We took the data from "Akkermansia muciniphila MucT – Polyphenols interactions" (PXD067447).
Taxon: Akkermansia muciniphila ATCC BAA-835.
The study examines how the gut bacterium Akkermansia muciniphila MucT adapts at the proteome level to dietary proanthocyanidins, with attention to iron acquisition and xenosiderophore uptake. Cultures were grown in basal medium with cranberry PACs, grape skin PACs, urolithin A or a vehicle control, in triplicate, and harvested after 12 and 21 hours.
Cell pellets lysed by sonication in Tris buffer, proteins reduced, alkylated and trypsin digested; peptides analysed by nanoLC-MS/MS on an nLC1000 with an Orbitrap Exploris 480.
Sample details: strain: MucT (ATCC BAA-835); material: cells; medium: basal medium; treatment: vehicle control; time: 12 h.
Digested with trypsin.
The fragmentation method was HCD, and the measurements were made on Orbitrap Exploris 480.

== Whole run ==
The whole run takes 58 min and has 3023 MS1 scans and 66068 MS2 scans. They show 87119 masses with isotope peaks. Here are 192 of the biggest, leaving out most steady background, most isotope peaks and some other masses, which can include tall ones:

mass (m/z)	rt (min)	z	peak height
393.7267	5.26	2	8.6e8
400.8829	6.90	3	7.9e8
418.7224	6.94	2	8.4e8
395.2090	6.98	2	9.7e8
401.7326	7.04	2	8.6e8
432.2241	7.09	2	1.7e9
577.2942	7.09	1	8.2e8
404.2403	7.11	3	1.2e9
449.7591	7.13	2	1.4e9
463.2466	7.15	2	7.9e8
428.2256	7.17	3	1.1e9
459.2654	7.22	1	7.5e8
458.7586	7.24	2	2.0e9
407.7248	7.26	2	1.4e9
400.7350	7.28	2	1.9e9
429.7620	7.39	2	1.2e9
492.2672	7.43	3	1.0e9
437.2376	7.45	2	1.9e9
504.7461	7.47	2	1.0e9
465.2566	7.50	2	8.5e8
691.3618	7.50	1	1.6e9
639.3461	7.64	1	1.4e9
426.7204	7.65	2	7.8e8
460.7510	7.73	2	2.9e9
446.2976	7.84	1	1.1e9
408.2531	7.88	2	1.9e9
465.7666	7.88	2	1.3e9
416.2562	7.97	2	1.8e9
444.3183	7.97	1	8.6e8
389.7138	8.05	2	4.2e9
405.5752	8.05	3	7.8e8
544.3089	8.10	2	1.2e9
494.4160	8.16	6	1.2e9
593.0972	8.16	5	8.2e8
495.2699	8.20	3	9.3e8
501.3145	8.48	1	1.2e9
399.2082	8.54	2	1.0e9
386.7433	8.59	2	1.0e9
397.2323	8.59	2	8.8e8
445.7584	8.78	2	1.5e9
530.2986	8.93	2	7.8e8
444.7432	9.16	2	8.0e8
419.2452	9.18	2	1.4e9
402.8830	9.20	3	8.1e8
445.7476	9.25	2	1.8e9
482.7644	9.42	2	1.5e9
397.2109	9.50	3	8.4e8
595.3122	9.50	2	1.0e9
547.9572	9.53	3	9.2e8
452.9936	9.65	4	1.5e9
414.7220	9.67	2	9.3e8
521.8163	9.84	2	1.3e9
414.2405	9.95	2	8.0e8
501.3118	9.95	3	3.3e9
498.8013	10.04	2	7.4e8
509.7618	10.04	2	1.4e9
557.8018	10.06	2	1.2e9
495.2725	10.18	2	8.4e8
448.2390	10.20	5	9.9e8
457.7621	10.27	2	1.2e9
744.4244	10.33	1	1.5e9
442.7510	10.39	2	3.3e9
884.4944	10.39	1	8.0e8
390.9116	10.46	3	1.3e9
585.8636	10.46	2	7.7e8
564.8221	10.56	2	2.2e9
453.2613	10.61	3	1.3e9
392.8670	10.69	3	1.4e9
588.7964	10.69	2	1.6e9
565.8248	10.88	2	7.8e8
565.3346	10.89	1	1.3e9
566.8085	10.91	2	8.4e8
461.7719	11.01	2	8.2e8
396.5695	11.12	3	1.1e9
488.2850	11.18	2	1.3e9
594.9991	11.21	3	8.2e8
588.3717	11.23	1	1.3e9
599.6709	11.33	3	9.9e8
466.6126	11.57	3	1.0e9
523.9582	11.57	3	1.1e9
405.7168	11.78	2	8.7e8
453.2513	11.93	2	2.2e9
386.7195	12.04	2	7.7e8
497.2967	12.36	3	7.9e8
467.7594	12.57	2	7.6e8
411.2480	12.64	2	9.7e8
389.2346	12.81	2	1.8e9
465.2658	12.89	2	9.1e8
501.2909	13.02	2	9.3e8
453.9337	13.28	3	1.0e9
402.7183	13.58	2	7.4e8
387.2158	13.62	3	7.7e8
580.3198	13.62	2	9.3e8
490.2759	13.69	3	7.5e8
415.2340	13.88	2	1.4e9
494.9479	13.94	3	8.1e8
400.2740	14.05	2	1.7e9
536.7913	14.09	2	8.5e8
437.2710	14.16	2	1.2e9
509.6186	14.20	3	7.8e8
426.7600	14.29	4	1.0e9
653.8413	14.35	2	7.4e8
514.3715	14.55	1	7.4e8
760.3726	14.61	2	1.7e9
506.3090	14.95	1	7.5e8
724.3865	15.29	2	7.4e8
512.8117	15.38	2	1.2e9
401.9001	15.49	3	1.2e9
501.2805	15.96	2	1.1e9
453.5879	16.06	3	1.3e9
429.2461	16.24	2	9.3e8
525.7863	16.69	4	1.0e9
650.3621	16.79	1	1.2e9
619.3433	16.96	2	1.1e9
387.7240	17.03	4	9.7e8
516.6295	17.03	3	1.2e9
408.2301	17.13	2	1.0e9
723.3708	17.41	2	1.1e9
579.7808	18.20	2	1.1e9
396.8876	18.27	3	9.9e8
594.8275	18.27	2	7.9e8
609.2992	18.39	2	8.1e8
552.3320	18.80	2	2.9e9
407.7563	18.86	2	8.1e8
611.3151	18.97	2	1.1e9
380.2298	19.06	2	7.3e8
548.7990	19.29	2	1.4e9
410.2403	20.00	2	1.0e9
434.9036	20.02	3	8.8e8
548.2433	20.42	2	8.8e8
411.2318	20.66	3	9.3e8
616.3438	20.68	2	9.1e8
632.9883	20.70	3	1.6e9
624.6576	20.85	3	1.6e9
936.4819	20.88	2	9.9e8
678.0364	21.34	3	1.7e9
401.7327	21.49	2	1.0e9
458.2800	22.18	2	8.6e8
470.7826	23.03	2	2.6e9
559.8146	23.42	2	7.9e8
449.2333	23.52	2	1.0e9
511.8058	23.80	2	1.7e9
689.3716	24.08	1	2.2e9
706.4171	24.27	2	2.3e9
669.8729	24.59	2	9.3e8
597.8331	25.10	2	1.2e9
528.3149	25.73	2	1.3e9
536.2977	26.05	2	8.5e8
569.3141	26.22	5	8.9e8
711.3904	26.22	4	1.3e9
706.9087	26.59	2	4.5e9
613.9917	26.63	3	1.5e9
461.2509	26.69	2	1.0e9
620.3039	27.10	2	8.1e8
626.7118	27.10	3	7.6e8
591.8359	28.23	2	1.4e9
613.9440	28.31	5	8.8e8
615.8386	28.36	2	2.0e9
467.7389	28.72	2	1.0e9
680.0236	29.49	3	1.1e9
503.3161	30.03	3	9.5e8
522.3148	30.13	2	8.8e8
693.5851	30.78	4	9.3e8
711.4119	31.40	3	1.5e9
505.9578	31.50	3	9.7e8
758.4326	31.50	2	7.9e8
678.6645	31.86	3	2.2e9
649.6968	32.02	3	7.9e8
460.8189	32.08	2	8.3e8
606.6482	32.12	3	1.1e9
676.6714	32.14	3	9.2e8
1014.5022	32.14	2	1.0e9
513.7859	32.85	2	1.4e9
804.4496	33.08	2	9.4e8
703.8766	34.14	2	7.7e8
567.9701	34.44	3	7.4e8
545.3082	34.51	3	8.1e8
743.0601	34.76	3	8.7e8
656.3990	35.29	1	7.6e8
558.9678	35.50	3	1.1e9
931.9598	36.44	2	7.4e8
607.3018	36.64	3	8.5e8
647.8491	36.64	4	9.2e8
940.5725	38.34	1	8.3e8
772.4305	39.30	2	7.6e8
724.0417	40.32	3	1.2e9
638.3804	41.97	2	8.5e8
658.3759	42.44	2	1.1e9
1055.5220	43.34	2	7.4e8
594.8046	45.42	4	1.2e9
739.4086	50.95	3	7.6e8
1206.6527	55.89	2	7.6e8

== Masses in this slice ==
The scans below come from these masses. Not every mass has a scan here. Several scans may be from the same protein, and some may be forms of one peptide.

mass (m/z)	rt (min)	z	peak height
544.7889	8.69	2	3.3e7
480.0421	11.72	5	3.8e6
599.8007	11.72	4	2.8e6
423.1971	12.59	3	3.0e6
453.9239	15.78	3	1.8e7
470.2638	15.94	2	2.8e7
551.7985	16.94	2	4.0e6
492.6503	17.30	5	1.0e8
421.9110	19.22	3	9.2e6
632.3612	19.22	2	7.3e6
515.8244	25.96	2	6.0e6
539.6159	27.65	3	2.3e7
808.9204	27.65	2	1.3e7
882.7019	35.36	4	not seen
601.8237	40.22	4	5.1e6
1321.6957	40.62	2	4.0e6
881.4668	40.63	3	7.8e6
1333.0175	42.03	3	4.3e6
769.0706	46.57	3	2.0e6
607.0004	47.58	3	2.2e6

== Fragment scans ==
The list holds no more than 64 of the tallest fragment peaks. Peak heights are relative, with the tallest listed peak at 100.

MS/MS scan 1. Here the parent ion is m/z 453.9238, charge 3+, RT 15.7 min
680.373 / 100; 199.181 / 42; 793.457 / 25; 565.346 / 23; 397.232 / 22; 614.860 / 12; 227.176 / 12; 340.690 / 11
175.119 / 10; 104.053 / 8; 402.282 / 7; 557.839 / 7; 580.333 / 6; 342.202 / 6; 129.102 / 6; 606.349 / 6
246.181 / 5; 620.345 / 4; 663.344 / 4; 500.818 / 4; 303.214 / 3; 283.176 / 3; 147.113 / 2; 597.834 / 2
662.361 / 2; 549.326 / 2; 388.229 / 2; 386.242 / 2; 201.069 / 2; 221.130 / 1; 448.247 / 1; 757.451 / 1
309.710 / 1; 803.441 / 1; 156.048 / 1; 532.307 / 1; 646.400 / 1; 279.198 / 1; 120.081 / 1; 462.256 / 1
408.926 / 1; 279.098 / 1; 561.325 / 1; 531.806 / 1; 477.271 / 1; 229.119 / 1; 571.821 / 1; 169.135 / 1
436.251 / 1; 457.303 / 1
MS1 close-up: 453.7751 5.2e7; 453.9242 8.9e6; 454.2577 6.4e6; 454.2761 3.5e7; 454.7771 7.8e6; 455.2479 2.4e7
Suggested sequence: MNNSLKDRLIR (fairly high, 90%)
Peaks accounted for:
680.373 / 100 (unknown); 199.181 / 42 (unknown); 793.457 / 25 (unknown); 565.346 / 23 (unknown); 397.232 / 22 (unknown); 614.860 / 12 (y10(2+)); 227.176 / 12 (unknown); 340.690 / 11 (unknown)
175.119 / 10 (y1); 104.053 / 8 (imm M); 402.282 / 7 (unknown); 557.839 / 7 (y9(2+)); 580.333 / 6 (unknown); 342.202 / 6 (unknown); 129.102 / 6 (unknown); 606.349 / 6 (y10-NH3(2+))
246.181 / 5 (unknown); 620.345 / 4 (unknown); 663.344 / 4 (unknown); 500.818 / 4 (y8(2+)); 303.214 / 3 (unknown); 283.176 / 3 (unknown); 147.113 / 2 (unknown); 597.834 / 2 (unknown)
662.361 / 2 (unknown); 549.326 / 2 (y9-NH3(2+)); 388.229 / 2 (unknown); 386.242 / 2 (unknown); 201.069 / 2 (unknown); 221.130 / 1 (unknown); 448.247 / 1 (p-NH3(3+)); 757.451 / 1 (unknown)
309.710 / 1 (unknown); 803.441 / 1 (unknown); 156.048 / 1 (unknown); 532.307 / 1 (unknown); 646.400 / 1 (unknown); 279.198 / 1 (y4(2+)); 120.081 / 1 (unknown); 462.256 / 1 (unknown)
408.926 / 1 (unknown); 279.098 / 1 (unknown); 561.325 / 1 (unknown); 531.806 / 1 (unknown); 477.271 / 1 (unknown); 229.119 / 1 (unknown); 571.821 / 1 (unknown); 169.135 / 1 (unknown)
436.251 / 1 (unknown); 457.303 / 1 (y7(2+))

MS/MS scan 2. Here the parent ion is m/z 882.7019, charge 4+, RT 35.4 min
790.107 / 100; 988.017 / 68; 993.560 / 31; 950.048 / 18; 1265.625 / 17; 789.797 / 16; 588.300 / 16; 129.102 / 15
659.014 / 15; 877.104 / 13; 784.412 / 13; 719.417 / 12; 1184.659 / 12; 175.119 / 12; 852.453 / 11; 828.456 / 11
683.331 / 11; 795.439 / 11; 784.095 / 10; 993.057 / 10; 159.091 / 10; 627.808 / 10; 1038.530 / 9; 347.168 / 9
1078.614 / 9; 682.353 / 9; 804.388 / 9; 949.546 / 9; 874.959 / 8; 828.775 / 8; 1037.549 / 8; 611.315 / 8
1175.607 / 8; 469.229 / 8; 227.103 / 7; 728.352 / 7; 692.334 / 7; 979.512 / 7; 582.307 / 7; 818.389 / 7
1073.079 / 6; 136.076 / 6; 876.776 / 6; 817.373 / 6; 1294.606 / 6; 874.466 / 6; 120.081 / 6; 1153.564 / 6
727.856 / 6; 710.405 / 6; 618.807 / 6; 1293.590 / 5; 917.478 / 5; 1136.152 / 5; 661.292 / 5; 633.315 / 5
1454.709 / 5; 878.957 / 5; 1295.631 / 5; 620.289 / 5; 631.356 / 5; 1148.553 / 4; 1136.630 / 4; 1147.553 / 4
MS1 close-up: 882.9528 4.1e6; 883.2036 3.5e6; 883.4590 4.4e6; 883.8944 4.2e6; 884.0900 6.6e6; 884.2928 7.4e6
Suggested sequence: KGDPAAAALGWDTEAVPELELKPNHLGTALDGDR (fairly high, 90%)
Peaks accounted for:
790.107 / 100 (unknown); 988.017 / 68 (y18(2+)); 993.560 / 31 (unknown); 950.048 / 18 (unknown); 1265.625 / 17 (y12); 789.797 / 16 (unknown); 588.300 / 16 (unknown); 129.102 / 15 (unknown)
659.014 / 15 (y18(3+)); 877.104 / 13 (unknown); 784.412 / 13 (unknown); 719.417 / 12 (unknown); 1184.659 / 12 (unknown); 175.119 / 12 (y1); 852.453 / 11 (b10); 828.456 / 11 (unknown)
683.331 / 11 (b14-H2O(2+)); 795.439 / 11 (b9); 784.095 / 10 (unknown); 993.057 / 10 (unknown); 159.091 / 10 (imm W); 627.808 / 10 (b13(2+)); 1038.530 / 9 (b11); 347.168 / 9 (y3)
1078.614 / 9 (unknown); 682.353 / 9 (b8); 804.388 / 9 (y8); 949.546 / 9 (unknown); 874.959 / 8 (y16(2+)); 828.775 / 8 (unknown); 1037.549 / 8 (y19(2+)); 611.315 / 8 (b7)
1175.607 / 8 (unknown); 469.229 / 8 (internal-PELE); 227.103 / 7 (unknown); 728.352 / 7 (b15(2+) isotope); 692.334 / 7 (b14(2+)); 979.512 / 7 (y18-NH3(2+)); 582.307 / 7 (unknown); 818.389 / 7 (unknown)
1073.079 / 6 (y20(2+)); 136.076 / 6 (unknown); 876.776 / 6 (unknown); 817.373 / 6 (unknown); 1294.606 / 6 (unknown); 874.466 / 6 (unknown); 120.081 / 6 (unknown); 1153.564 / 6 (b12)
727.856 / 6 (b15(2+)); 710.405 / 6 (internal-PELELK); 618.807 / 6 (b13-H2O(2+)); 1293.590 / 5 (unknown); 917.478 / 5 (y9); 1136.152 / 5 (unknown); 661.292 / 5 (unknown); 633.315 / 5 (y12(2+))
1454.709 / 5 (b15); 878.957 / 5 (unknown); 1295.631 / 5 (unknown); 620.289 / 5 (unknown); 631.356 / 5 (unknown); 1148.553 / 4 (unknown); 1136.630 / 4 (unknown); 1147.553 / 4 (unknown)

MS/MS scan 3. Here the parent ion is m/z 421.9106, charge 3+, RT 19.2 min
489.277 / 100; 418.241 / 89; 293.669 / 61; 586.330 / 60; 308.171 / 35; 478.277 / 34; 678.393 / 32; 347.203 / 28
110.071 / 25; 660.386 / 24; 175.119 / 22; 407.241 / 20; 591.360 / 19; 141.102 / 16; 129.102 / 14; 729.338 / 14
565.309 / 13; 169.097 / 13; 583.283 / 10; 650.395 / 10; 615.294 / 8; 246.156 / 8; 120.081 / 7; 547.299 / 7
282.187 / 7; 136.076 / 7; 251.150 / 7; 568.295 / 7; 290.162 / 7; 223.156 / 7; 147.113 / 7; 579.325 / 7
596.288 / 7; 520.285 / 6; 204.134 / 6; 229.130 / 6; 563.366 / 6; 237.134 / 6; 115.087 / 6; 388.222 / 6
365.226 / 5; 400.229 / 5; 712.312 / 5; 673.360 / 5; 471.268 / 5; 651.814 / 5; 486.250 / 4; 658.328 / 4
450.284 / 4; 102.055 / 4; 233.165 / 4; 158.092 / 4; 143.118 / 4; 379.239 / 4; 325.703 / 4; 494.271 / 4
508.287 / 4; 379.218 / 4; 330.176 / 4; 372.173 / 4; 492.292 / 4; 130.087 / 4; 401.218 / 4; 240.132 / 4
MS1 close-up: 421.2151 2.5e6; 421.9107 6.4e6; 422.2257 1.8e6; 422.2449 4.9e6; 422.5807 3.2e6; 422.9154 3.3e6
Suggested sequence: GLHVALSPAATAR (high, 99%)
Peaks accounted for:
489.277 / 100 (y5); 418.241 / 89 (y4); 293.669 / 61 (y6(2+)); 586.330 / 60 (y6); 308.171 / 35 (b3); 478.277 / 34 (b5); 678.393 / 32 (b7); 347.203 / 28 (y3)
110.071 / 25 (imm H); 660.386 / 24 (b7-H2O); 175.119 / 22 (y1); 407.241 / 20 (b4); 591.360 / 19 (b6); 141.102 / 16 (internal-PA-CO); 129.102 / 14 (unknown); 729.338 / 14 (unknown)
565.309 / 13 (unknown); 169.097 / 13 (internal-PA); 583.283 / 10 (unknown); 650.395 / 10 (a7); 615.294 / 8 (unknown); 246.156 / 8 (y2); 120.081 / 7 (unknown); 547.299 / 7 (unknown)
282.187 / 7 (unknown); 136.076 / 7 (unknown); 251.150 / 7 (internal-LH); 568.295 / 7 (unknown); 290.162 / 7 (b3-H2O); 223.156 / 7 (internal-LH-CO); 147.113 / 7 (unknown); 579.325 / 7 (unknown)
596.288 / 7 (unknown); 520.285 / 6 (unknown); 204.134 / 6 (unknown); 229.130 / 6 (y2-NH3); 563.366 / 6 (a6); 237.134 / 6 (internal-HV); 115.087 / 6 (unknown); 388.222 / 6 (unknown)
365.226 / 5 (unknown); 400.229 / 5 (y4-H2O); 712.312 / 5 (unknown); 673.360 / 5 (y7); 471.268 / 5 (y5-H2O); 651.814 / 5 (unknown); 486.250 / 4 (unknown); 658.328 / 4 (unknown)
450.284 / 4 (a5); 102.055 / 4 (unknown); 233.165 / 4 (unknown); 158.092 / 4 (y1-NH3); 143.118 / 4 (a2); 379.239 / 4 (unknown); 325.703 / 4 (unknown); 494.271 / 4 (unknown)
508.287 / 4 (unknown); 379.218 / 4 (b8-H2O(2+)); 330.176 / 4 (y3-NH3); 372.173 / 4 (unknown); 492.292 / 4 (unknown); 130.087 / 4 (unknown); 401.218 / 4 (y4-NH3); 240.132 / 4 (internal-PAA)

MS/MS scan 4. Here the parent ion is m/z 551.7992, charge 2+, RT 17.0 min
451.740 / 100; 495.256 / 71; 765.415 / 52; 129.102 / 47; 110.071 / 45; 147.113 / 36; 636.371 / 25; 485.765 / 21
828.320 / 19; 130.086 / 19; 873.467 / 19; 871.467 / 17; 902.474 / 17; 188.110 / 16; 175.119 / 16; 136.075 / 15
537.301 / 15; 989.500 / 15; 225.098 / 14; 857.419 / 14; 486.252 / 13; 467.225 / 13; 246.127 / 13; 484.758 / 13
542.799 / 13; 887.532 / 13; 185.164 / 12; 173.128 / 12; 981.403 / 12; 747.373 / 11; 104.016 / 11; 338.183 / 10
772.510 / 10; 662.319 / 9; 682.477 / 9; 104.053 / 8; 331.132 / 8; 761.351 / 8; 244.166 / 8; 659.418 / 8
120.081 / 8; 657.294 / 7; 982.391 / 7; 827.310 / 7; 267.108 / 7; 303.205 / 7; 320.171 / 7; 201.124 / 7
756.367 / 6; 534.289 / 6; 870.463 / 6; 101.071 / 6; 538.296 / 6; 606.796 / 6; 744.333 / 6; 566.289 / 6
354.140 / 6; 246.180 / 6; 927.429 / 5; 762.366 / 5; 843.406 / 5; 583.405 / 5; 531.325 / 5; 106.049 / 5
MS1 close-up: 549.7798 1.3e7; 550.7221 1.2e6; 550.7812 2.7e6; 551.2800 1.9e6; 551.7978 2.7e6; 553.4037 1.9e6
Suggested sequence: ISHEVSFGVK (high, 99%)
Peaks accounted for:
451.740 / 100 (y8(2+)); 495.256 / 71 (y9(2+)); 765.415 / 52 (y7); 129.102 / 47 (y1-H2O); 110.071 / 45 (imm H); 147.113 / 36 (y1); 636.371 / 25 (y6); 485.765 / 21 (unknown)
828.320 / 19 (unknown); 130.086 / 19 (y1-NH3); 873.467 / 19 (unknown); 871.467 / 17 (unknown); 902.474 / 17 (y8); 188.110 / 16 (unknown); 175.119 / 16 (unknown); 136.075 / 15 (unknown)
537.301 / 15 (y5); 989.500 / 15 (y9); 225.098 / 14 (internal-SH); 857.419 / 14 (b8); 486.252 / 13 (y9-H2O(2+)); 467.225 / 13 (b4); 246.127 / 13 (unknown); 484.758 / 13 (unknown)
542.799 / 13 (unknown); 887.532 / 13 (unknown); 185.164 / 12 (unknown); 173.128 / 12 (a2); 981.403 / 12 (unknown); 747.373 / 11 (unknown); 104.016 / 11 (unknown); 338.183 / 10 (b3)
772.510 / 10 (unknown); 662.319 / 9 (unknown); 682.477 / 9 (unknown); 104.053 / 8 (unknown); 331.132 / 8 (unknown); 761.351 / 8 (unknown); 244.166 / 8 (unknown); 659.418 / 8 (unknown)
120.081 / 8 (imm F); 657.294 / 7 (unknown); 982.391 / 7 (unknown); 827.310 / 7 (unknown); 267.108 / 7 (internal-HE); 303.205 / 7 (y3); 320.171 / 7 (b3-H2O); 201.124 / 7 (b2)
756.367 / 6 (unknown); 534.289 / 6 (unknown); 870.463 / 6 (unknown); 101.071 / 6 (unknown); 538.296 / 6 (a5); 606.796 / 6 (unknown); 744.333 / 6 (unknown); 566.289 / 6 (b5)
354.140 / 6 (internal-SHE); 246.180 / 6 (y2); 927.429 / 5 (unknown); 762.366 / 5 (unknown); 843.406 / 5 (unknown); 583.405 / 5 (unknown); 531.325 / 5 (unknown); 106.049 / 5 (unknown)

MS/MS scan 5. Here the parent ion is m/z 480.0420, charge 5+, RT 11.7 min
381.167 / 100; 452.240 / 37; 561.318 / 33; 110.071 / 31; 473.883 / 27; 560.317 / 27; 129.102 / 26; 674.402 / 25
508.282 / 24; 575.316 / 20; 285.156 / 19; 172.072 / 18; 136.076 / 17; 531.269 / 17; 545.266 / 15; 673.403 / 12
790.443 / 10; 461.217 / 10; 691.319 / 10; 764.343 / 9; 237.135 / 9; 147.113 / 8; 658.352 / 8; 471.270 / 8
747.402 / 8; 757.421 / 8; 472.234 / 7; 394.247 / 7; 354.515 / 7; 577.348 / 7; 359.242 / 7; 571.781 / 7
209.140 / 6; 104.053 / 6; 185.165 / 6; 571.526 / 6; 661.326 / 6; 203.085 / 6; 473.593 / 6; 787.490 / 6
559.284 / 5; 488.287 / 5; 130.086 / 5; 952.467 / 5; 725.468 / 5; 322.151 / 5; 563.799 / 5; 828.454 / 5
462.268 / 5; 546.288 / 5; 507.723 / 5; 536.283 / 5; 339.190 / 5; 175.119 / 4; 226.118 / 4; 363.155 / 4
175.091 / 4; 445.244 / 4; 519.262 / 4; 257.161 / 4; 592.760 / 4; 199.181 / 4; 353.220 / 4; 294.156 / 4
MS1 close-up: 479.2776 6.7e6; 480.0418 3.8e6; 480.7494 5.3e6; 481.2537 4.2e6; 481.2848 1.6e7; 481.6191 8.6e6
Suggested sequence: LIRHMEDGHYEPQSKSELAR (fairly high, 90%)
Peaks accounted for:
381.167 / 100 (unknown); 452.240 / 37 (unknown); 561.318 / 33 (unknown); 110.071 / 31 (imm H); 473.883 / 27 (unknown); 560.317 / 27 (unknown); 129.102 / 26 (unknown); 674.402 / 25 (unknown)
508.282 / 24 (y9(2+)); 575.316 / 20 (y5); 285.156 / 19 (unknown); 172.072 / 18 (unknown); 136.076 / 17 (imm Y); 531.269 / 17 (unknown); 545.266 / 15 (b9(2+)); 673.403 / 12 (unknown)
790.443 / 10 (y7); 461.217 / 10 (b11(3+)); 691.319 / 10 (b11(2+)); 764.343 / 9 (unknown); 237.135 / 9 (unknown); 147.113 / 8 (unknown); 658.352 / 8 (unknown); 471.270 / 8 (unknown)
747.402 / 8 (unknown); 757.421 / 8 (unknown); 472.234 / 7 (unknown); 394.247 / 7 (unknown); 354.515 / 7 (unknown); 577.348 / 7 (unknown); 359.242 / 7 (y3); 571.781 / 7 (unknown)
209.140 / 6 (unknown); 104.053 / 6 (imm M); 185.165 / 6 (unknown); 571.526 / 6 (unknown); 661.326 / 6 (unknown); 203.085 / 6 (unknown); 473.593 / 6 (unknown); 787.490 / 6 (unknown)
559.284 / 5 (unknown); 488.287 / 5 (y4); 130.086 / 5 (unknown); 952.467 / 5 (b8); 725.468 / 5 (unknown); 322.151 / 5 (unknown); 563.799 / 5 (y10-H2O(2+)); 828.454 / 5 (unknown)
462.268 / 5 (unknown); 546.288 / 5 (unknown); 507.723 / 5 (unknown); 536.283 / 5 (unknown); 339.190 / 5 (y9(3+)); 175.119 / 4 (y1); 226.118 / 4 (unknown); 363.155 / 4 (unknown)
175.091 / 4 (unknown); 445.244 / 4 (unknown); 519.262 / 4 (unknown); 257.161 / 4 (unknown); 592.760 / 4 (unknown); 199.181 / 4 (a2); 353.220 / 4 (unknown); 294.156 / 4 (unknown)

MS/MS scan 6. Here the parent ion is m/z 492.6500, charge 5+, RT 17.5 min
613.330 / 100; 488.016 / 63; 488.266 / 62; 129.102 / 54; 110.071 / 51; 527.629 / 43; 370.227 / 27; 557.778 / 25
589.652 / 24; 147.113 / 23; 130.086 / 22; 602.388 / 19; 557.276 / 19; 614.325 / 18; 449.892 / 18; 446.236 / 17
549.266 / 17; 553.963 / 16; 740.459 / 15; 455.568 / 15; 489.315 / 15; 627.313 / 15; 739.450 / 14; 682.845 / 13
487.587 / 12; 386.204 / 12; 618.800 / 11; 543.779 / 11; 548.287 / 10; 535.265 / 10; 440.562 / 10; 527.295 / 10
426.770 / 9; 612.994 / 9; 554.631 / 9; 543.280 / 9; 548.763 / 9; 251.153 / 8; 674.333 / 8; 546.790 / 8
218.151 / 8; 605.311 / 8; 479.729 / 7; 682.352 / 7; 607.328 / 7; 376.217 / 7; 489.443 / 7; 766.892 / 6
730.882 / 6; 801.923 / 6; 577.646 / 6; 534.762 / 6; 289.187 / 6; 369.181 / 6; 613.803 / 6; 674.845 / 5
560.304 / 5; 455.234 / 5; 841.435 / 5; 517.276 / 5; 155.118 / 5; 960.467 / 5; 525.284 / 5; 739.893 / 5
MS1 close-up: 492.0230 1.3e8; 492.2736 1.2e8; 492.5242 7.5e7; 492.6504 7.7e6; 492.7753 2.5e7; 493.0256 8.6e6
Suggested sequence: no confident match
Some peaks fit a peptide that may have been co-isolated: KAADGRDVYHIHIISAAK, 4+, precursor 492.02. Ions: 147.113 is y1 | 218.151 is y2 | 289.187 is y3 | 376.217 is y4 | 386.204 is b4 | 602.388 is y6 | 739.450 is y7

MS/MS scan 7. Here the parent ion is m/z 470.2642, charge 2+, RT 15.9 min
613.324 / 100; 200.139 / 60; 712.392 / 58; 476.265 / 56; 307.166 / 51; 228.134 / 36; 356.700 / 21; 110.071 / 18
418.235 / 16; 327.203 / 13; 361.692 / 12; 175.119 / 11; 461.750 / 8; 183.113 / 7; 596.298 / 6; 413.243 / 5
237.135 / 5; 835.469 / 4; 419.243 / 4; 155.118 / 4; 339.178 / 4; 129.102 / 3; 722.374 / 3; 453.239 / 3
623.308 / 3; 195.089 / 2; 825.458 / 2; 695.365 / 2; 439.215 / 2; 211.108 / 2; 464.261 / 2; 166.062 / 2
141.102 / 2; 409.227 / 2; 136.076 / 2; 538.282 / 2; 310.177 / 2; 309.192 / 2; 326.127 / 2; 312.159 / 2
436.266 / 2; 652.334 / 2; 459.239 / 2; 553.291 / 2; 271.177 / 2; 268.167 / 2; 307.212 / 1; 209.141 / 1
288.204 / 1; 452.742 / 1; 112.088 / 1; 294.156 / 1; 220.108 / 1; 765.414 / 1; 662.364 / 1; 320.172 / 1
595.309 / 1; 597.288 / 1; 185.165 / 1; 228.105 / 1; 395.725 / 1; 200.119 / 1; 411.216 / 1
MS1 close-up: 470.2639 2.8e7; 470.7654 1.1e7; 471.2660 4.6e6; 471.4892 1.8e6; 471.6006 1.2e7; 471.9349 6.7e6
Suggested sequence: NLVHGMIR (high, 99%)
Peaks accounted for:
613.324 / 100 (y5); 200.139 / 60 (a2); 712.392 / 58 (y6); 476.265 / 56 (y4); 307.166 / 51 (y5(2+)); 228.134 / 36 (b2); 356.700 / 21 (y6(2+)); 110.071 / 18 (imm H)
418.235 / 16 (unknown); 327.203 / 13 (b3); 361.692 / 12 (unknown); 175.119 / 11 (y1); 461.750 / 8 (p-NH3(2+)); 183.113 / 7 (unknown); 596.298 / 6 (y5-NH3); 413.243 / 5 (y7(2+))
237.135 / 5 (internal-VH); 835.469 / 4 (unknown); 419.243 / 4 (y3); 155.118 / 4 (unknown); 339.178 / 4 (unknown); 129.102 / 3 (unknown); 722.374 / 3 (unknown); 453.239 / 3 (unknown)
623.308 / 3 (unknown); 195.089 / 2 (internal-HG); 825.458 / 2 (unknown); 695.365 / 2 (y6-NH3); 439.215 / 2 (internal-HGMI); 211.108 / 2 (b2-NH3); 464.261 / 2 (b4); 166.062 / 2 (unknown)
141.102 / 2 (unknown); 409.227 / 2 (unknown); 136.076 / 2 (unknown); 538.282 / 2 (unknown); 310.177 / 2 (b3-NH3); 309.192 / 2 (b3-H2O); 326.127 / 2 (internal-HGM); 312.159 / 2 (unknown)
436.266 / 2 (a4); 652.334 / 2 (unknown); 459.239 / 2 (y4-NH3); 553.291 / 2 (unknown); 271.177 / 2 (y2-NH3); 268.167 / 2 (unknown); 307.212 / 1 (unknown); 209.141 / 1 (internal-VH-CO)
288.204 / 1 (y2); 452.742 / 1 (unknown); 112.088 / 1 (imm R-NH3); 294.156 / 1 (internal-VHG); 220.108 / 1 (unknown); 765.414 / 1 (b7); 662.364 / 1 (unknown); 320.172 / 1 (unknown)
595.309 / 1 (unknown); 597.288 / 1 (unknown); 185.165 / 1 (unknown); 228.105 / 1 (unknown); 395.725 / 1 (unknown); 200.119 / 1 (unknown); 411.216 / 1 (unknown)

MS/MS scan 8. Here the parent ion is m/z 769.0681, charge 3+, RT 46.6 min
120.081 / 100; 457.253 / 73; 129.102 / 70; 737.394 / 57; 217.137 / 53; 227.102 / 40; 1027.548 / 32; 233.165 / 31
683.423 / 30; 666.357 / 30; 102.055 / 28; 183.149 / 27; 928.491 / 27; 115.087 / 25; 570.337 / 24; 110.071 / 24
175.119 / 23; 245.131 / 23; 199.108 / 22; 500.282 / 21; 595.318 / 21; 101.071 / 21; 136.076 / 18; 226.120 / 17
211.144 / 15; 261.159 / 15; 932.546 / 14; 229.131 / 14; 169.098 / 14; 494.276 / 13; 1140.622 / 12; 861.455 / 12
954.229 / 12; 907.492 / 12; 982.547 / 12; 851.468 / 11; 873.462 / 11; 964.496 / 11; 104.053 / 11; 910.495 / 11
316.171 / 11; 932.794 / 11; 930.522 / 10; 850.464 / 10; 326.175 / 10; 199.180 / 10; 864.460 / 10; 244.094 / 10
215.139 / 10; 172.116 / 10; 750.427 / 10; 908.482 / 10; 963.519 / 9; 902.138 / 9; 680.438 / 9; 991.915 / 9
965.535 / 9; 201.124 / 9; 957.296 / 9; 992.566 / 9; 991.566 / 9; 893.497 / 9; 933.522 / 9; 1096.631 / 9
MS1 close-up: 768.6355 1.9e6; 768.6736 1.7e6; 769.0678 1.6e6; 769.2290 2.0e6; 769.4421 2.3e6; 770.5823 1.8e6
Suggested sequence: none found
Some peaks fit a peptide that may have been co-isolated: MIAPIIDQLSTELAGKIKVGKVDVDANNGLAATYGVR, 5+, precursor 769.03. Ions: 175.119 is y1 | 245.131 is b2 | 316.171 is b3 | 494.276 is y4 | 595.318 is y5 | 666.357 is y6 | 737.394 is y7

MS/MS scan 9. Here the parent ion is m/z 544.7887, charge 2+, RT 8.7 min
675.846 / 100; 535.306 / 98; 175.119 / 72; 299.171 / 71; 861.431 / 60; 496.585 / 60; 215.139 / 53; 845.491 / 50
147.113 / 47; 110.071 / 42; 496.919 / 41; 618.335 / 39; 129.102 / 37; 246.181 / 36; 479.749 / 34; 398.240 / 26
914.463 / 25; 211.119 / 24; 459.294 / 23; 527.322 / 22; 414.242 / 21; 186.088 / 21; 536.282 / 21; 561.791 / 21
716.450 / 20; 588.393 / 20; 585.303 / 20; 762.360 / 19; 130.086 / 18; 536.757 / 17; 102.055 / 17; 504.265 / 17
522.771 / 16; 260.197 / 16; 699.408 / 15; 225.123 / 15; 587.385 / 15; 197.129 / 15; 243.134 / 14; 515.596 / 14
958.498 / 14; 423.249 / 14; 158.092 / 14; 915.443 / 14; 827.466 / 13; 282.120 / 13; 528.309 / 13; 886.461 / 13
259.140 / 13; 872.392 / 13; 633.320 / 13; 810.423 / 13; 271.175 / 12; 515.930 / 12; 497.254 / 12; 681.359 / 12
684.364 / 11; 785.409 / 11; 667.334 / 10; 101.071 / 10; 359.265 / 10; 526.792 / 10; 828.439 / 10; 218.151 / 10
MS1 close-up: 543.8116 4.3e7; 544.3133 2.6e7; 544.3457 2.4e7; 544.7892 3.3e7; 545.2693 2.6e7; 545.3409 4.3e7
Suggested sequence: ARVEEVTER (high, 99%)
Peaks accounted for:
675.846 / 100 (unknown); 535.306 / 98 (unknown); 175.119 / 72 (y1); 299.171 / 71 (unknown); 861.431 / 60 (y7); 496.585 / 60 (unknown); 215.139 / 53 (unknown); 845.491 / 50 (unknown)
147.113 / 47 (unknown); 110.071 / 42 (unknown); 496.919 / 41 (unknown); 618.335 / 39 (unknown); 129.102 / 37 (unknown); 246.181 / 36 (unknown); 479.749 / 34 (unknown); 398.240 / 26 (unknown)
914.463 / 25 (b8); 211.119 / 24 (b2-NH3); 459.294 / 23 (unknown); 527.322 / 22 (unknown); 414.242 / 21 (unknown); 186.088 / 21 (unknown); 536.282 / 21 (p-NH3(2+)); 561.791 / 21 (unknown)
716.450 / 20 (unknown); 588.393 / 20 (unknown); 585.303 / 20 (b5); 762.360 / 19 (y6); 130.086 / 18 (unknown); 536.757 / 17 (unknown); 102.055 / 17 (imm E); 504.265 / 17 (unknown)
522.771 / 16 (unknown); 260.197 / 16 (unknown); 699.408 / 15 (unknown); 225.123 / 15 (unknown); 587.385 / 15 (unknown); 197.129 / 15 (unknown); 243.134 / 14 (unknown); 515.596 / 14 (unknown)
958.498 / 14 (unknown); 423.249 / 14 (unknown); 158.092 / 14 (y1-NH3); 915.443 / 14 (unknown); 827.466 / 13 (unknown); 282.120 / 13 (unknown); 528.309 / 13 (unknown); 886.461 / 13 (a8)
259.140 / 13 (unknown); 872.392 / 13 (unknown); 633.320 / 13 (y5); 810.423 / 13 (unknown); 271.175 / 12 (unknown); 515.930 / 12 (unknown); 497.254 / 12 (unknown); 681.359 / 12 (unknown)
684.364 / 11 (b6); 785.409 / 11 (b7); 667.334 / 10 (b6-NH3); 101.071 / 10 (unknown); 359.265 / 10 (unknown); 526.792 / 10 (unknown); 828.439 / 10 (unknown); 218.151 / 10 (unknown)

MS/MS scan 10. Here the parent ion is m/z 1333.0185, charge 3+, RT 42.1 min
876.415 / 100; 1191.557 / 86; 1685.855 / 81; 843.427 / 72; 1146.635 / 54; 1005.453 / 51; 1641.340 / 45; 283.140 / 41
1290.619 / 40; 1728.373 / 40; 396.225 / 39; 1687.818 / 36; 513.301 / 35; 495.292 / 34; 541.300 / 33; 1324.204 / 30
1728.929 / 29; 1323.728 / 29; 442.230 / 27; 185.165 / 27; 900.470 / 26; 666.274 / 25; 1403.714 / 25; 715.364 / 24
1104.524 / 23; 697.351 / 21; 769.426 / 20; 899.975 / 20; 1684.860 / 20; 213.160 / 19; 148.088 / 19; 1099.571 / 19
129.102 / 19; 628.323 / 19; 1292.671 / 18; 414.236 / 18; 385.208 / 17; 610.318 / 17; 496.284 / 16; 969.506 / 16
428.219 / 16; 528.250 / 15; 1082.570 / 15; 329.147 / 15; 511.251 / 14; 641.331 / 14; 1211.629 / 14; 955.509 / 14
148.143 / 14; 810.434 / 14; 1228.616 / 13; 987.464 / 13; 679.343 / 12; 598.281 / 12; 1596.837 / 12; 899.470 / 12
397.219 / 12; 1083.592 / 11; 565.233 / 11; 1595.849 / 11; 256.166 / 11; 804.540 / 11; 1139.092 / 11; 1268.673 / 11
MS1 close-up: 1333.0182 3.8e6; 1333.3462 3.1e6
Suggested sequence: VLGDGVSSPSSIELAEKPAMEVLP[Oxidation]GQLVSVEPVTCGEEK (low, 45%); alternatively VLGDGVSSPSSIELAEKPAM[Oxidation]EVLPGQLVSVEPVTCGEEK (low, 40%)
Same sequence; the site is what is uncertain.
Peaks accounted for, assuming the first:
876.415 / 100 (unknown); 1191.557 / 86 (unknown); 1685.855 / 81 (unknown); 843.427 / 72 (unknown); 1146.635 / 54 (unknown); 1005.453 / 51 (unknown); 1641.340 / 45 (unknown); 283.140 / 41 (unknown)
1290.619 / 40 (unknown); 1728.373 / 40 (unknown); 396.225 / 39 (unknown); 1687.818 / 36 (y16); 513.301 / 35 (a6); 495.292 / 34 (unknown); 541.300 / 33 (b6); 1324.204 / 30 (unknown)
1728.929 / 29 (unknown); 1323.728 / 29 (unknown); 442.230 / 27 (b5); 185.165 / 27 (a2); 900.470 / 26 (unknown); 666.274 / 25 (y6); 1403.714 / 25 (unknown); 715.364 / 24 (b8)
1104.524 / 23 (unknown); 697.351 / 21 (b8-H2O); 769.426 / 20 (unknown); 899.975 / 20 (unknown); 1684.860 / 20 (unknown); 213.160 / 19 (b2); 148.088 / 19 (unknown); 1099.571 / 19 (b12)
129.102 / 19 (y1-H2O); 628.323 / 19 (b7); 1292.671 / 18 (unknown); 414.236 / 18 (a5); 385.208 / 17 (b4); 610.318 / 17 (b7-H2O); 496.284 / 16 (unknown); 969.506 / 16 (unknown)
428.219 / 16 (unknown); 528.250 / 15 (unknown); 1082.570 / 15 (unknown); 329.147 / 15 (unknown); 511.251 / 14 (unknown); 641.331 / 14 (unknown); 1211.629 / 14 (unknown); 955.509 / 14 (unknown)
148.143 / 14 (unknown); 810.434 / 14 (unknown); 1228.616 / 13 (b13); 987.464 / 13 (unknown); 679.343 / 12 (unknown); 598.281 / 12 (unknown); 1596.837 / 12 (unknown); 899.470 / 12 (unknown)
397.219 / 12 (unknown); 1083.592 / 11 (unknown); 565.233 / 11 (y5); 1595.849 / 11 (unknown); 256.166 / 11 (unknown); 804.540 / 11 (unknown); 1139.092 / 11 (unknown); 1268.673 / 11 (unknown)

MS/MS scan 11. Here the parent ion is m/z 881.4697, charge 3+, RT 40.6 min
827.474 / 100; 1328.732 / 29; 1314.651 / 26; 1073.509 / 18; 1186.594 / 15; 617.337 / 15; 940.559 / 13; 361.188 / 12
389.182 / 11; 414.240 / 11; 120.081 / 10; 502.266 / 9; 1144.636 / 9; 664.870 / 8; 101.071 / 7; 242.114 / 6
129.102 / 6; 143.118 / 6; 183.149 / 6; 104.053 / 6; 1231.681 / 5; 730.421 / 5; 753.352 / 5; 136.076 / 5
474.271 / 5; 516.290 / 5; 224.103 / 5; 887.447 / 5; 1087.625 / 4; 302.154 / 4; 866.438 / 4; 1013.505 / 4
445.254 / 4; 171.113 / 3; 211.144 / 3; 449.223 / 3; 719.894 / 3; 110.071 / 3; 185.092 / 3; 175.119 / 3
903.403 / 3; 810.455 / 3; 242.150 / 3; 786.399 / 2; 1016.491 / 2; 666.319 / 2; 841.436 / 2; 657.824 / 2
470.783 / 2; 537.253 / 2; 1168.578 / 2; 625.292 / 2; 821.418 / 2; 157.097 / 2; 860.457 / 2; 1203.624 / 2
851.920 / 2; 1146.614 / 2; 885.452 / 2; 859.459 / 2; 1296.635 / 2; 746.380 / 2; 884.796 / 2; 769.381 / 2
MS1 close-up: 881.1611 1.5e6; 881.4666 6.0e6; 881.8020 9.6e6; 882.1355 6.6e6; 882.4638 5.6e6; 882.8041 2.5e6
Suggested sequence: GIMFISHTGEIQPSGFLPITAGNVR (high, 99%)
Peaks accounted for:
827.474 / 100 (y8); 1328.732 / 29 (y13); 1314.651 / 26 (b12); 1073.509 / 18 (b10); 1186.594 / 15 (b11); 617.337 / 15 (y6); 940.559 / 13 (y9); 361.188 / 12 (unknown)
389.182 / 11 (internal-PSGF); 414.240 / 11 (y8(2+)); 120.081 / 10 (imm F); 502.266 / 9 (internal-PSGFL); 1144.636 / 9 (unknown); 664.870 / 8 (y13(2+)); 101.071 / 7 (imm Q); 242.114 / 6 (internal-PSG)
129.102 / 6 (unknown); 143.118 / 6 (a2); 183.149 / 6 (internal-LP-CO); 104.053 / 6 (imm M); 1231.681 / 5 (y12); 730.421 / 5 (y7); 753.352 / 5 (unknown); 136.076 / 5 (unknown)
474.271 / 5 (unknown); 516.290 / 5 (y5); 224.103 / 5 (internal-PSG-H2O); 887.447 / 5 (b8); 1087.625 / 4 (y10); 302.154 / 4 (b3); 866.438 / 4 (unknown); 1013.505 / 4 (unknown)
445.254 / 4 (y4); 171.113 / 3 (b2); 211.144 / 3 (internal-LP); 449.223 / 3 (b4); 719.894 / 3 (y14-H2O(2+)); 110.071 / 3 (imm H); 185.092 / 3 (internal-PS); 175.119 / 3 (y1)
903.403 / 3 (unknown); 810.455 / 3 (y8-NH3); 242.150 / 3 (internal-IQ); 786.399 / 2 (b7); 1016.491 / 2 (unknown); 666.319 / 2 (unknown); 841.436 / 2 (unknown); 657.824 / 2 (b12(2+))
470.783 / 2 (y9(2+)); 537.253 / 2 (b10(2+)); 1168.578 / 2 (b11-H2O); 625.292 / 2 (unknown); 821.418 / 2 (unknown); 157.097 / 2 (internal-PS-CO); 860.457 / 2 (unknown); 1203.624 / 2 (unknown)
851.920 / 2 (b16(2+)); 1146.614 / 2 (unknown); 885.452 / 2 (unknown); 859.459 / 2 (unknown); 1296.635 / 2 (b12-H2O); 746.380 / 2 (unknown); 884.796 / 2 (unknown); 769.381 / 2 (b15-H2O(2+))

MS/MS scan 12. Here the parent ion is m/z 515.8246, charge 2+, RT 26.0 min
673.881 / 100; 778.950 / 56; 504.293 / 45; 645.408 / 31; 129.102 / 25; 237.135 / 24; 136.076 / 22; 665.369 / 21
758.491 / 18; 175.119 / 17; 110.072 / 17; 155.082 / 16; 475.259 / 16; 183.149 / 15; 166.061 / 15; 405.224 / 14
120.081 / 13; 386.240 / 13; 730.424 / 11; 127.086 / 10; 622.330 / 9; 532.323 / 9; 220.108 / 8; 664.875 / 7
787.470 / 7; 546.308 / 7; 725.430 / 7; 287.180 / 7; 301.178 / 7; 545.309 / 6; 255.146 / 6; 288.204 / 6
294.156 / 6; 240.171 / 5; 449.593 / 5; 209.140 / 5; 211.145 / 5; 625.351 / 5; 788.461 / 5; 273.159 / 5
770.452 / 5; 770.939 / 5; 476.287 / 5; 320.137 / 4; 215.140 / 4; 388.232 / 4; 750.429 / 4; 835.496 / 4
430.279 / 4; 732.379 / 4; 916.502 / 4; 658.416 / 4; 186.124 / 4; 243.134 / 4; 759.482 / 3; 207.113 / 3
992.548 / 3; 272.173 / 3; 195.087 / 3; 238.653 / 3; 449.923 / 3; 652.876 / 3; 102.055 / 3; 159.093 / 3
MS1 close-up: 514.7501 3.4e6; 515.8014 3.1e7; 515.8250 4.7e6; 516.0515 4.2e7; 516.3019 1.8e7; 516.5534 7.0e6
Suggested sequence: SGKILFLPR (high, 99%)
Peaks accounted for:
673.881 / 100 (unknown); 778.950 / 56 (unknown); 504.293 / 45 (unknown); 645.408 / 31 (y5); 129.102 / 25 (unknown); 237.135 / 24 (unknown); 136.076 / 22 (unknown); 665.369 / 21 (unknown)
758.491 / 18 (y6); 175.119 / 17 (y1); 110.072 / 17 (unknown); 155.082 / 16 (unknown); 475.259 / 16 (unknown); 183.149 / 15 (unknown); 166.061 / 15 (unknown); 405.224 / 14 (unknown)
120.081 / 13 (imm F); 386.240 / 13 (b4); 730.424 / 11 (unknown); 127.086 / 10 (unknown); 622.330 / 9 (unknown); 532.323 / 9 (y4); 220.108 / 8 (unknown); 664.875 / 7 (unknown)
787.470 / 7 (unknown); 546.308 / 7 (unknown); 725.430 / 7 (unknown); 287.180 / 7 (unknown); 301.178 / 7 (unknown); 545.309 / 6 (unknown); 255.146 / 6 (b3-H2O); 288.204 / 6 (unknown)
294.156 / 6 (unknown); 240.171 / 5 (unknown); 449.593 / 5 (unknown); 209.140 / 5 (unknown); 211.145 / 5 (unknown); 625.351 / 5 (unknown); 788.461 / 5 (unknown); 273.159 / 5 (b3)
770.452 / 5 (unknown); 770.939 / 5 (unknown); 476.287 / 5 (unknown); 320.137 / 4 (unknown); 215.140 / 4 (unknown); 388.232 / 4 (unknown); 750.429 / 4 (unknown); 835.496 / 4 (unknown)
430.279 / 4 (unknown); 732.379 / 4 (unknown); 916.502 / 4 (unknown); 658.416 / 4 (unknown); 186.124 / 4 (unknown); 243.134 / 4 (unknown); 759.482 / 3 (b7); 207.113 / 3 (unknown)
992.548 / 3 (unknown); 272.173 / 3 (y2); 195.087 / 3 (unknown); 238.653 / 3 (unknown); 449.923 / 3 (unknown); 652.876 / 3 (unknown); 102.055 / 3 (unknown); 159.093 / 3 (unknown)
Looks chimeric with: VHGPIPLPTRIEKFSVNR, 4+, precursor 515.80. Ions: 237.135 is b2 | 294.156 is b3 | 388.232 is y3 | 475.259 is y4 | 504.293 is b5 | 622.330 is y5 | 750.429 is y6 | 992.548 is y8

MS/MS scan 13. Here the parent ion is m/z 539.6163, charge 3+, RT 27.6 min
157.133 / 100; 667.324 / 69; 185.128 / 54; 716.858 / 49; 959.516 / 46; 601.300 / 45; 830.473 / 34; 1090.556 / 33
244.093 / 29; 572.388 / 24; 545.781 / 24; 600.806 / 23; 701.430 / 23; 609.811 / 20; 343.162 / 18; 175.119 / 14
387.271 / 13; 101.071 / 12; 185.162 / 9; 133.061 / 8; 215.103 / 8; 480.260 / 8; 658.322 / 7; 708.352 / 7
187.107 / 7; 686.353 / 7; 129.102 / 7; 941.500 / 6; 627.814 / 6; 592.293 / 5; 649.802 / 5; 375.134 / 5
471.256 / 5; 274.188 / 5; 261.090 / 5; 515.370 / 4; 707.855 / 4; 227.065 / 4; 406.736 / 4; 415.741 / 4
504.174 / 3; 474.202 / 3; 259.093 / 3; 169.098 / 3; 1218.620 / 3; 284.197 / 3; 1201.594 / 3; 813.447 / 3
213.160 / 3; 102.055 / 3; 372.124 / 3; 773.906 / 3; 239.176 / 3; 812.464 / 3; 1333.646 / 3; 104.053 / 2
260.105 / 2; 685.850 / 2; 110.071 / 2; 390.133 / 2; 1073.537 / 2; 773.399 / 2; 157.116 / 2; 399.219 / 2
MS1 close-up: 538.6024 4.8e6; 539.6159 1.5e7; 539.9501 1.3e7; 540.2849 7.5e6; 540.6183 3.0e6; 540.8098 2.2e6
Suggested sequence: ALVDQMEEEGKLVR (high, 99%)
Peaks accounted for:
157.133 / 100 (a2); 667.324 / 69 (y11(2+)); 185.128 / 54 (b2); 716.858 / 49 (y12(2+)); 959.516 / 46 (y8); 601.300 / 45 (y10-NH3(2+)); 830.473 / 34 (y7); 1090.556 / 33 (y9)
244.093 / 29 (internal-DQ); 572.388 / 24 (y5); 545.781 / 24 (y9(2+)); 600.806 / 23 (y10-H2O(2+)); 701.430 / 23 (y6); 609.811 / 20 (y10(2+)); 343.162 / 18 (internal-VDQ); 175.119 / 14 (y1)
387.271 / 13 (y3); 101.071 / 12 (imm Q); 185.162 / 9 (unknown); 133.061 / 8 (unknown); 215.103 / 8 (internal-VD); 480.260 / 8 (y8(2+)); 658.322 / 7 (b6); 708.352 / 7 (y12-NH3(2+))
187.107 / 7 (internal-VD-CO); 686.353 / 7 (unknown); 129.102 / 7 (unknown); 941.500 / 6 (y8-H2O); 627.814 / 6 (unknown); 592.293 / 5 (unknown); 649.802 / 5 (unknown); 375.134 / 5 (internal-DQM)
471.256 / 5 (y8-H2O(2+)); 274.188 / 5 (y2); 261.090 / 5 (internal-ME); 515.370 / 4 (y4); 707.855 / 4 (y12-H2O(2+)); 227.065 / 4 (unknown); 406.736 / 4 (y7-H2O(2+)); 415.741 / 4 (y7(2+))
504.174 / 3 (internal-DQME); 474.202 / 3 (internal-VDQM); 259.093 / 3 (internal-EE); 169.098 / 3 (unknown); 1218.620 / 3 (y10); 284.197 / 3 (b3); 1201.594 / 3 (y10-NH3); 813.447 / 3 (y7-NH3)
213.160 / 3 (internal-LV); 102.055 / 3 (imm E); 372.124 / 3 (internal-MEE-H2O); 773.906 / 3 (y13(2+) isotope); 239.176 / 3 (unknown); 812.464 / 3 (y7-H2O); 1333.646 / 3 (y11); 104.053 / 2 (imm M)
260.105 / 2 (internal-QM); 685.850 / 2 (unknown); 110.071 / 2 (unknown); 390.133 / 2 (internal-MEE); 1073.537 / 2 (y9-NH3); 773.399 / 2 (y13(2+)); 157.116 / 2 (unknown); 399.219 / 2 (b4)

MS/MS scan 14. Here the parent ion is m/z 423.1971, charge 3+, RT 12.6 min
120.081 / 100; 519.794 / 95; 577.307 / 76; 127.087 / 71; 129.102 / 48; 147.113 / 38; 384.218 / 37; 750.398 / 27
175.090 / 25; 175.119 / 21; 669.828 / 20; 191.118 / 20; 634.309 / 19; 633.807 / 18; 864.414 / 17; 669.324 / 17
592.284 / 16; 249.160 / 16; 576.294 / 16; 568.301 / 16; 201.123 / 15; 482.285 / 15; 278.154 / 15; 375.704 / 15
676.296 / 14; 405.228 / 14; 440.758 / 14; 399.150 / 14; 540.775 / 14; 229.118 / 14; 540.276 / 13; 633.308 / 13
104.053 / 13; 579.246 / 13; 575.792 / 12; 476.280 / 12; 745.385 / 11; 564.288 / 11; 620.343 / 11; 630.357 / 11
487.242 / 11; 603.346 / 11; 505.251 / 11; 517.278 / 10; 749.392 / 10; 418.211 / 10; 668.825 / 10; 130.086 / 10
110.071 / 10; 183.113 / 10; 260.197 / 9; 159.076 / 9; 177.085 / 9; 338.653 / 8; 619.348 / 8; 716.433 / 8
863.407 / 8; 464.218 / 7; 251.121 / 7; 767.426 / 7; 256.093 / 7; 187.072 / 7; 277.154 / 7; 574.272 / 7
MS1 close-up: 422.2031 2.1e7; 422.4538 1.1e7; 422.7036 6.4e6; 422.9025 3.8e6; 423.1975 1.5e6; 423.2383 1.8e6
Suggested sequence: NRFSSPDADMK (high, 99%)
Peaks accounted for:
120.081 / 100 (imm F); 519.794 / 95 (unknown); 577.307 / 76 (unknown); 127.087 / 71 (unknown); 129.102 / 48 (y1-H2O); 147.113 / 38 (y1); 384.218 / 37 (unknown); 750.398 / 27 (unknown)
175.090 / 25 (unknown); 175.119 / 21 (unknown); 669.828 / 20 (unknown); 191.118 / 20 (unknown); 634.309 / 19 (unknown); 633.807 / 18 (unknown); 864.414 / 17 (unknown); 669.324 / 17 (unknown)
592.284 / 16 (b5); 249.160 / 16 (unknown); 576.294 / 16 (unknown); 568.301 / 16 (unknown); 201.123 / 15 (unknown); 482.285 / 15 (unknown); 278.154 / 15 (y2); 375.704 / 15 (unknown)
676.296 / 14 (y6); 405.228 / 14 (unknown); 440.758 / 14 (unknown); 399.150 / 14 (internal-PDAD); 540.775 / 14 (unknown); 229.118 / 14 (unknown); 540.276 / 13 (unknown); 633.308 / 13 (unknown)
104.053 / 13 (imm M); 579.246 / 13 (y5); 575.792 / 12 (unknown); 476.280 / 12 (unknown); 745.385 / 11 (unknown); 564.288 / 11 (a5); 620.343 / 11 (unknown); 630.357 / 11 (unknown)
487.242 / 11 (b4-H2O); 603.346 / 11 (unknown); 505.251 / 11 (b4); 517.278 / 10 (unknown); 749.392 / 10 (unknown); 418.211 / 10 (unknown); 668.825 / 10 (unknown); 130.086 / 10 (y1-NH3)
110.071 / 10 (unknown); 183.113 / 10 (unknown); 260.197 / 9 (unknown); 159.076 / 9 (unknown); 177.085 / 9 (unknown); 338.653 / 8 (y6(2+)); 619.348 / 8 (unknown); 716.433 / 8 (unknown)
863.407 / 8 (unknown); 464.218 / 7 (y4); 251.121 / 7 (unknown); 767.426 / 7 (unknown); 256.093 / 7 (unknown); 187.072 / 7 (unknown); 277.154 / 7 (unknown); 574.272 / 7 (b5-H2O)

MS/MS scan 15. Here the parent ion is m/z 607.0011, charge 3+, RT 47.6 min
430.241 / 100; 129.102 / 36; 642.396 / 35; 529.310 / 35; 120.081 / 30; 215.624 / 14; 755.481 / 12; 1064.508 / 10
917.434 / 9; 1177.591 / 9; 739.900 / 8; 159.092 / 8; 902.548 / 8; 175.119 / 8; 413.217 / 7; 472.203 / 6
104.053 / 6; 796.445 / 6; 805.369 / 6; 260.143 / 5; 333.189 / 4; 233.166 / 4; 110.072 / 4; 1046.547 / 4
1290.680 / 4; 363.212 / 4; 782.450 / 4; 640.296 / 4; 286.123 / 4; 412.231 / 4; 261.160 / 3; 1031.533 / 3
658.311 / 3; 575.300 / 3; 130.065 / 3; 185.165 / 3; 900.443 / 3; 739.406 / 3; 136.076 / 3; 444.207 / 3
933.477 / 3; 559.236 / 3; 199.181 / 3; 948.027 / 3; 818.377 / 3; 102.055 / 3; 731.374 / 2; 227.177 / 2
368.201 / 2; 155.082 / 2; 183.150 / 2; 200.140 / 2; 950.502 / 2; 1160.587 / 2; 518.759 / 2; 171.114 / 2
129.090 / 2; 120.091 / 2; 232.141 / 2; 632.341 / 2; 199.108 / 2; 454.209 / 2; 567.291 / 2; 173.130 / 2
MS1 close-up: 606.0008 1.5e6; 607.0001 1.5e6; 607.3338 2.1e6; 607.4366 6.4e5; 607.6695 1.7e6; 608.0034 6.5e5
Suggested sequence: MKPGMWSVFLLVPTGR (high, 99%)
Peaks accounted for:
430.241 / 100 (y4); 129.102 / 36 (unknown); 642.396 / 35 (y6); 529.310 / 35 (y5); 120.081 / 30 (imm F); 215.624 / 14 (y4(2+)); 755.481 / 12 (y7); 1064.508 / 10 (b9)
917.434 / 9 (b8); 1177.591 / 9 (b10); 739.900 / 8 (unknown); 159.092 / 8 (imm W); 902.548 / 8 (y8); 175.119 / 8 (y1); 413.217 / 7 (y4-NH3); 472.203 / 6 (internal-PGMW)
104.053 / 6 (imm M); 796.445 / 6 (unknown); 805.369 / 6 (unknown); 260.143 / 5 (b2); 333.189 / 4 (y3); 233.166 / 4 (internal-FL-CO); 110.072 / 4 (unknown); 1046.547 / 4 (unknown)
1290.680 / 4 (b11); 363.212 / 4 (unknown); 782.450 / 4 (unknown); 640.296 / 4 (unknown); 286.123 / 4 (internal-PGM); 412.231 / 4 (y4-H2O); 261.160 / 3 (internal-FL); 1031.533 / 3 (unknown)
658.311 / 3 (unknown); 575.300 / 3 (unknown); 130.065 / 3 (unknown); 185.165 / 3 (unknown); 900.443 / 3 (unknown); 739.406 / 3 (unknown); 136.076 / 3 (unknown); 444.207 / 3 (unknown)
933.477 / 3 (unknown); 559.236 / 3 (internal-PGMWS); 199.181 / 3 (internal-LL-CO); 948.027 / 3 (unknown); 818.377 / 3 (b7); 102.055 / 3 (unknown); 731.374 / 2 (unknown); 227.177 / 2 (internal-LL)
368.201 / 2 (unknown); 155.082 / 2 (internal-PG); 183.150 / 2 (unknown); 200.140 / 2 (unknown); 950.502 / 2 (unknown); 1160.587 / 2 (unknown); 518.759 / 2 (unknown); 171.114 / 2 (internal-PT-CO)
129.090 / 2 (unknown); 120.091 / 2 (unknown); 232.141 / 2 (y2); 632.341 / 2 (unknown); 199.108 / 2 (internal-PT); 454.209 / 2 (unknown); 567.291 / 2 (unknown); 173.130 / 2 (unknown)

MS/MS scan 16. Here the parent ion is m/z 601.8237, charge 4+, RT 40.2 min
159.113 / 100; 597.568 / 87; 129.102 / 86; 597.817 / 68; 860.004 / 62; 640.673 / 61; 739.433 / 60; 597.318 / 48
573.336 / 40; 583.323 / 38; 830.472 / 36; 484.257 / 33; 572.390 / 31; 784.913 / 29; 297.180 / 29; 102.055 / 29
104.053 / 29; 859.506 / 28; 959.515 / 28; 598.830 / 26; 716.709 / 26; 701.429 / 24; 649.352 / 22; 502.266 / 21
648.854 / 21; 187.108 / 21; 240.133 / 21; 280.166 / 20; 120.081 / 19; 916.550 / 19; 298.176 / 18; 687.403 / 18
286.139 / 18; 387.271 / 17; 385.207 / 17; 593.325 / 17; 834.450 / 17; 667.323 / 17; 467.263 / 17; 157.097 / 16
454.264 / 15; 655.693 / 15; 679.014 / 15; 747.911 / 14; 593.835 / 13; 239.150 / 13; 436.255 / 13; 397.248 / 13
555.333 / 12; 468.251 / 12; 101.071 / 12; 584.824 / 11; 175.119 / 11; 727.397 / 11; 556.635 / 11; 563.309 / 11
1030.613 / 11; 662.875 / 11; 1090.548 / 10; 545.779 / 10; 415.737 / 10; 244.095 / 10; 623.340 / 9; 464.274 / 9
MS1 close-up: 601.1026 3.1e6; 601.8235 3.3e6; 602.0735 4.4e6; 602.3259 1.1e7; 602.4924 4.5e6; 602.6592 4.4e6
Relative to scan 13, this peptide measures about 787.44 Da heavier. Shared peaks include scan 13's y5, y6, y7, y7(2+), y8, y9, y9(2+) and y11(2+).
Suggested sequence: QKLDFRALVDQMEEEGKLVR (high, 99%)
Peaks accounted for:
159.113 / 100 (unknown); 597.568 / 87 (p-NH3(4+)); 129.102 / 86 (unknown); 597.817 / 68 (p-NH3(4+) isotope); 860.004 / 62 (unknown); 640.673 / 61 (y16(3+)); 739.433 / 60 (unknown); 597.318 / 48 (p-H2O(4+))
573.336 / 40 (unknown); 583.323 / 38 (unknown); 830.472 / 36 (y7); 484.257 / 33 (unknown); 572.390 / 31 (y5); 784.913 / 29 (unknown); 297.180 / 29 (unknown); 102.055 / 29 (imm E)
104.053 / 29 (imm M); 859.506 / 28 (unknown); 959.515 / 28 (y8); 598.830 / 26 (unknown); 716.709 / 26 (y18(3+)); 701.429 / 24 (y6); 649.352 / 22 (b11-NH3(2+)); 502.266 / 21 (unknown)
648.854 / 21 (b11-H2O(2+)); 187.108 / 21 (unknown); 240.133 / 21 (b2-NH3); 280.166 / 20 (unknown); 120.081 / 19 (b2-H2O(2+)); 916.550 / 19 (unknown); 298.176 / 18 (unknown); 687.403 / 18 (unknown)
286.139 / 18 (unknown); 387.271 / 17 (y3); 385.207 / 17 (unknown); 593.325 / 17 (unknown); 834.450 / 17 (unknown); 667.323 / 17 (y11(2+)); 467.263 / 17 (b4-H2O); 157.097 / 16 (unknown)
454.264 / 15 (unknown); 655.693 / 15 (unknown); 679.014 / 15 (y17(3+)); 747.911 / 14 (unknown); 593.835 / 13 (b10(2+)); 239.150 / 13 (b2-H2O); 436.255 / 13 (unknown); 397.248 / 13 (unknown)
555.333 / 12 (unknown); 468.251 / 12 (b4-NH3); 101.071 / 12 (a1); 584.824 / 11 (b10-H2O(2+)); 175.119 / 11 (y1); 727.397 / 11 (unknown); 556.635 / 11 (unknown); 563.309 / 11 (unknown)
1030.613 / 11 (unknown); 662.875 / 11 (unknown); 1090.548 / 10 (y9); 545.779 / 10 (y9(2+)); 415.737 / 10 (y7(2+)); 244.095 / 10 (unknown); 623.340 / 9 (unknown); 464.274 / 9 (unknown)

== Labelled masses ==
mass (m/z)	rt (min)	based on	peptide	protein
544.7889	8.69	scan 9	ARVEEVTER	rnr
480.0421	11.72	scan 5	LIRHMEDGHYEPQSKSELAR	rnr
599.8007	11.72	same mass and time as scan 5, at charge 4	LIRHMEDGHYEPQSKSELAR	rnr
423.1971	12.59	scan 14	NRFSSPDADMK	rnr
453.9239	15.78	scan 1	MNNSLKDRLIR	rnr
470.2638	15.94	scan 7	NLVHGMIR	rnr
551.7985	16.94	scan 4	ISHEVSFGVK	Radical SAM domain protein (B2UQ91)
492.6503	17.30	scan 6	no label	-
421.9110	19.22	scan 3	GLHVALSPAATAR	Radical SAM domain protein (B2UQ91)
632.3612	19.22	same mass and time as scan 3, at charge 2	GLHVALSPAATAR	Radical SAM domain protein (B2UQ91)
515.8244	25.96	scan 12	SGKILFLPR	rnr
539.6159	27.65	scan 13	ALVDQMEEEGKLVR	rnr
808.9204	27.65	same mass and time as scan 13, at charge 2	ALVDQMEEEGKLVR	rnr
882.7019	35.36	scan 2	KGDPAAAALGWDTEAVPELELKPNHLGTALDGDR	rnr
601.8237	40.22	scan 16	QKLDFRALVDQMEEEGKLVR	rnr
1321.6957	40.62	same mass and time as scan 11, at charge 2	GIMFISHTGEIQPSGFLPITAGNVR	Radical SAM domain protein (B2UQ91)
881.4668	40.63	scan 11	GIMFISHTGEIQPSGFLPITAGNVR	Radical SAM domain protein (B2UQ91)
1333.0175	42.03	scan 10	VLGDGVSSPSSIELAEKPAMEVLP[Oxidation]GQLVSVEPVTCGEEK (site uncertain)	a variant or close relative of rnr
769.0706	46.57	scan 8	no label	-
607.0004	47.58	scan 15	MKPGMWSVFLLVPTGR	Radical SAM domain protein (B2UQ91)

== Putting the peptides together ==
- Scans 1, 2, 5, 7, 9, 10, 12, 13, 14 and 16: 10 peptides of Ribonuclease R (rnr, B2UQL2) or of its close relatives.
- Scans 3, 4, 11 and 15: 4 peptides of Radical SAM domain protein (Amuc_0792, B2UQ91). These scans cover residues 89-101, 181-196, 218-227 and 261-285 of its 353 residues.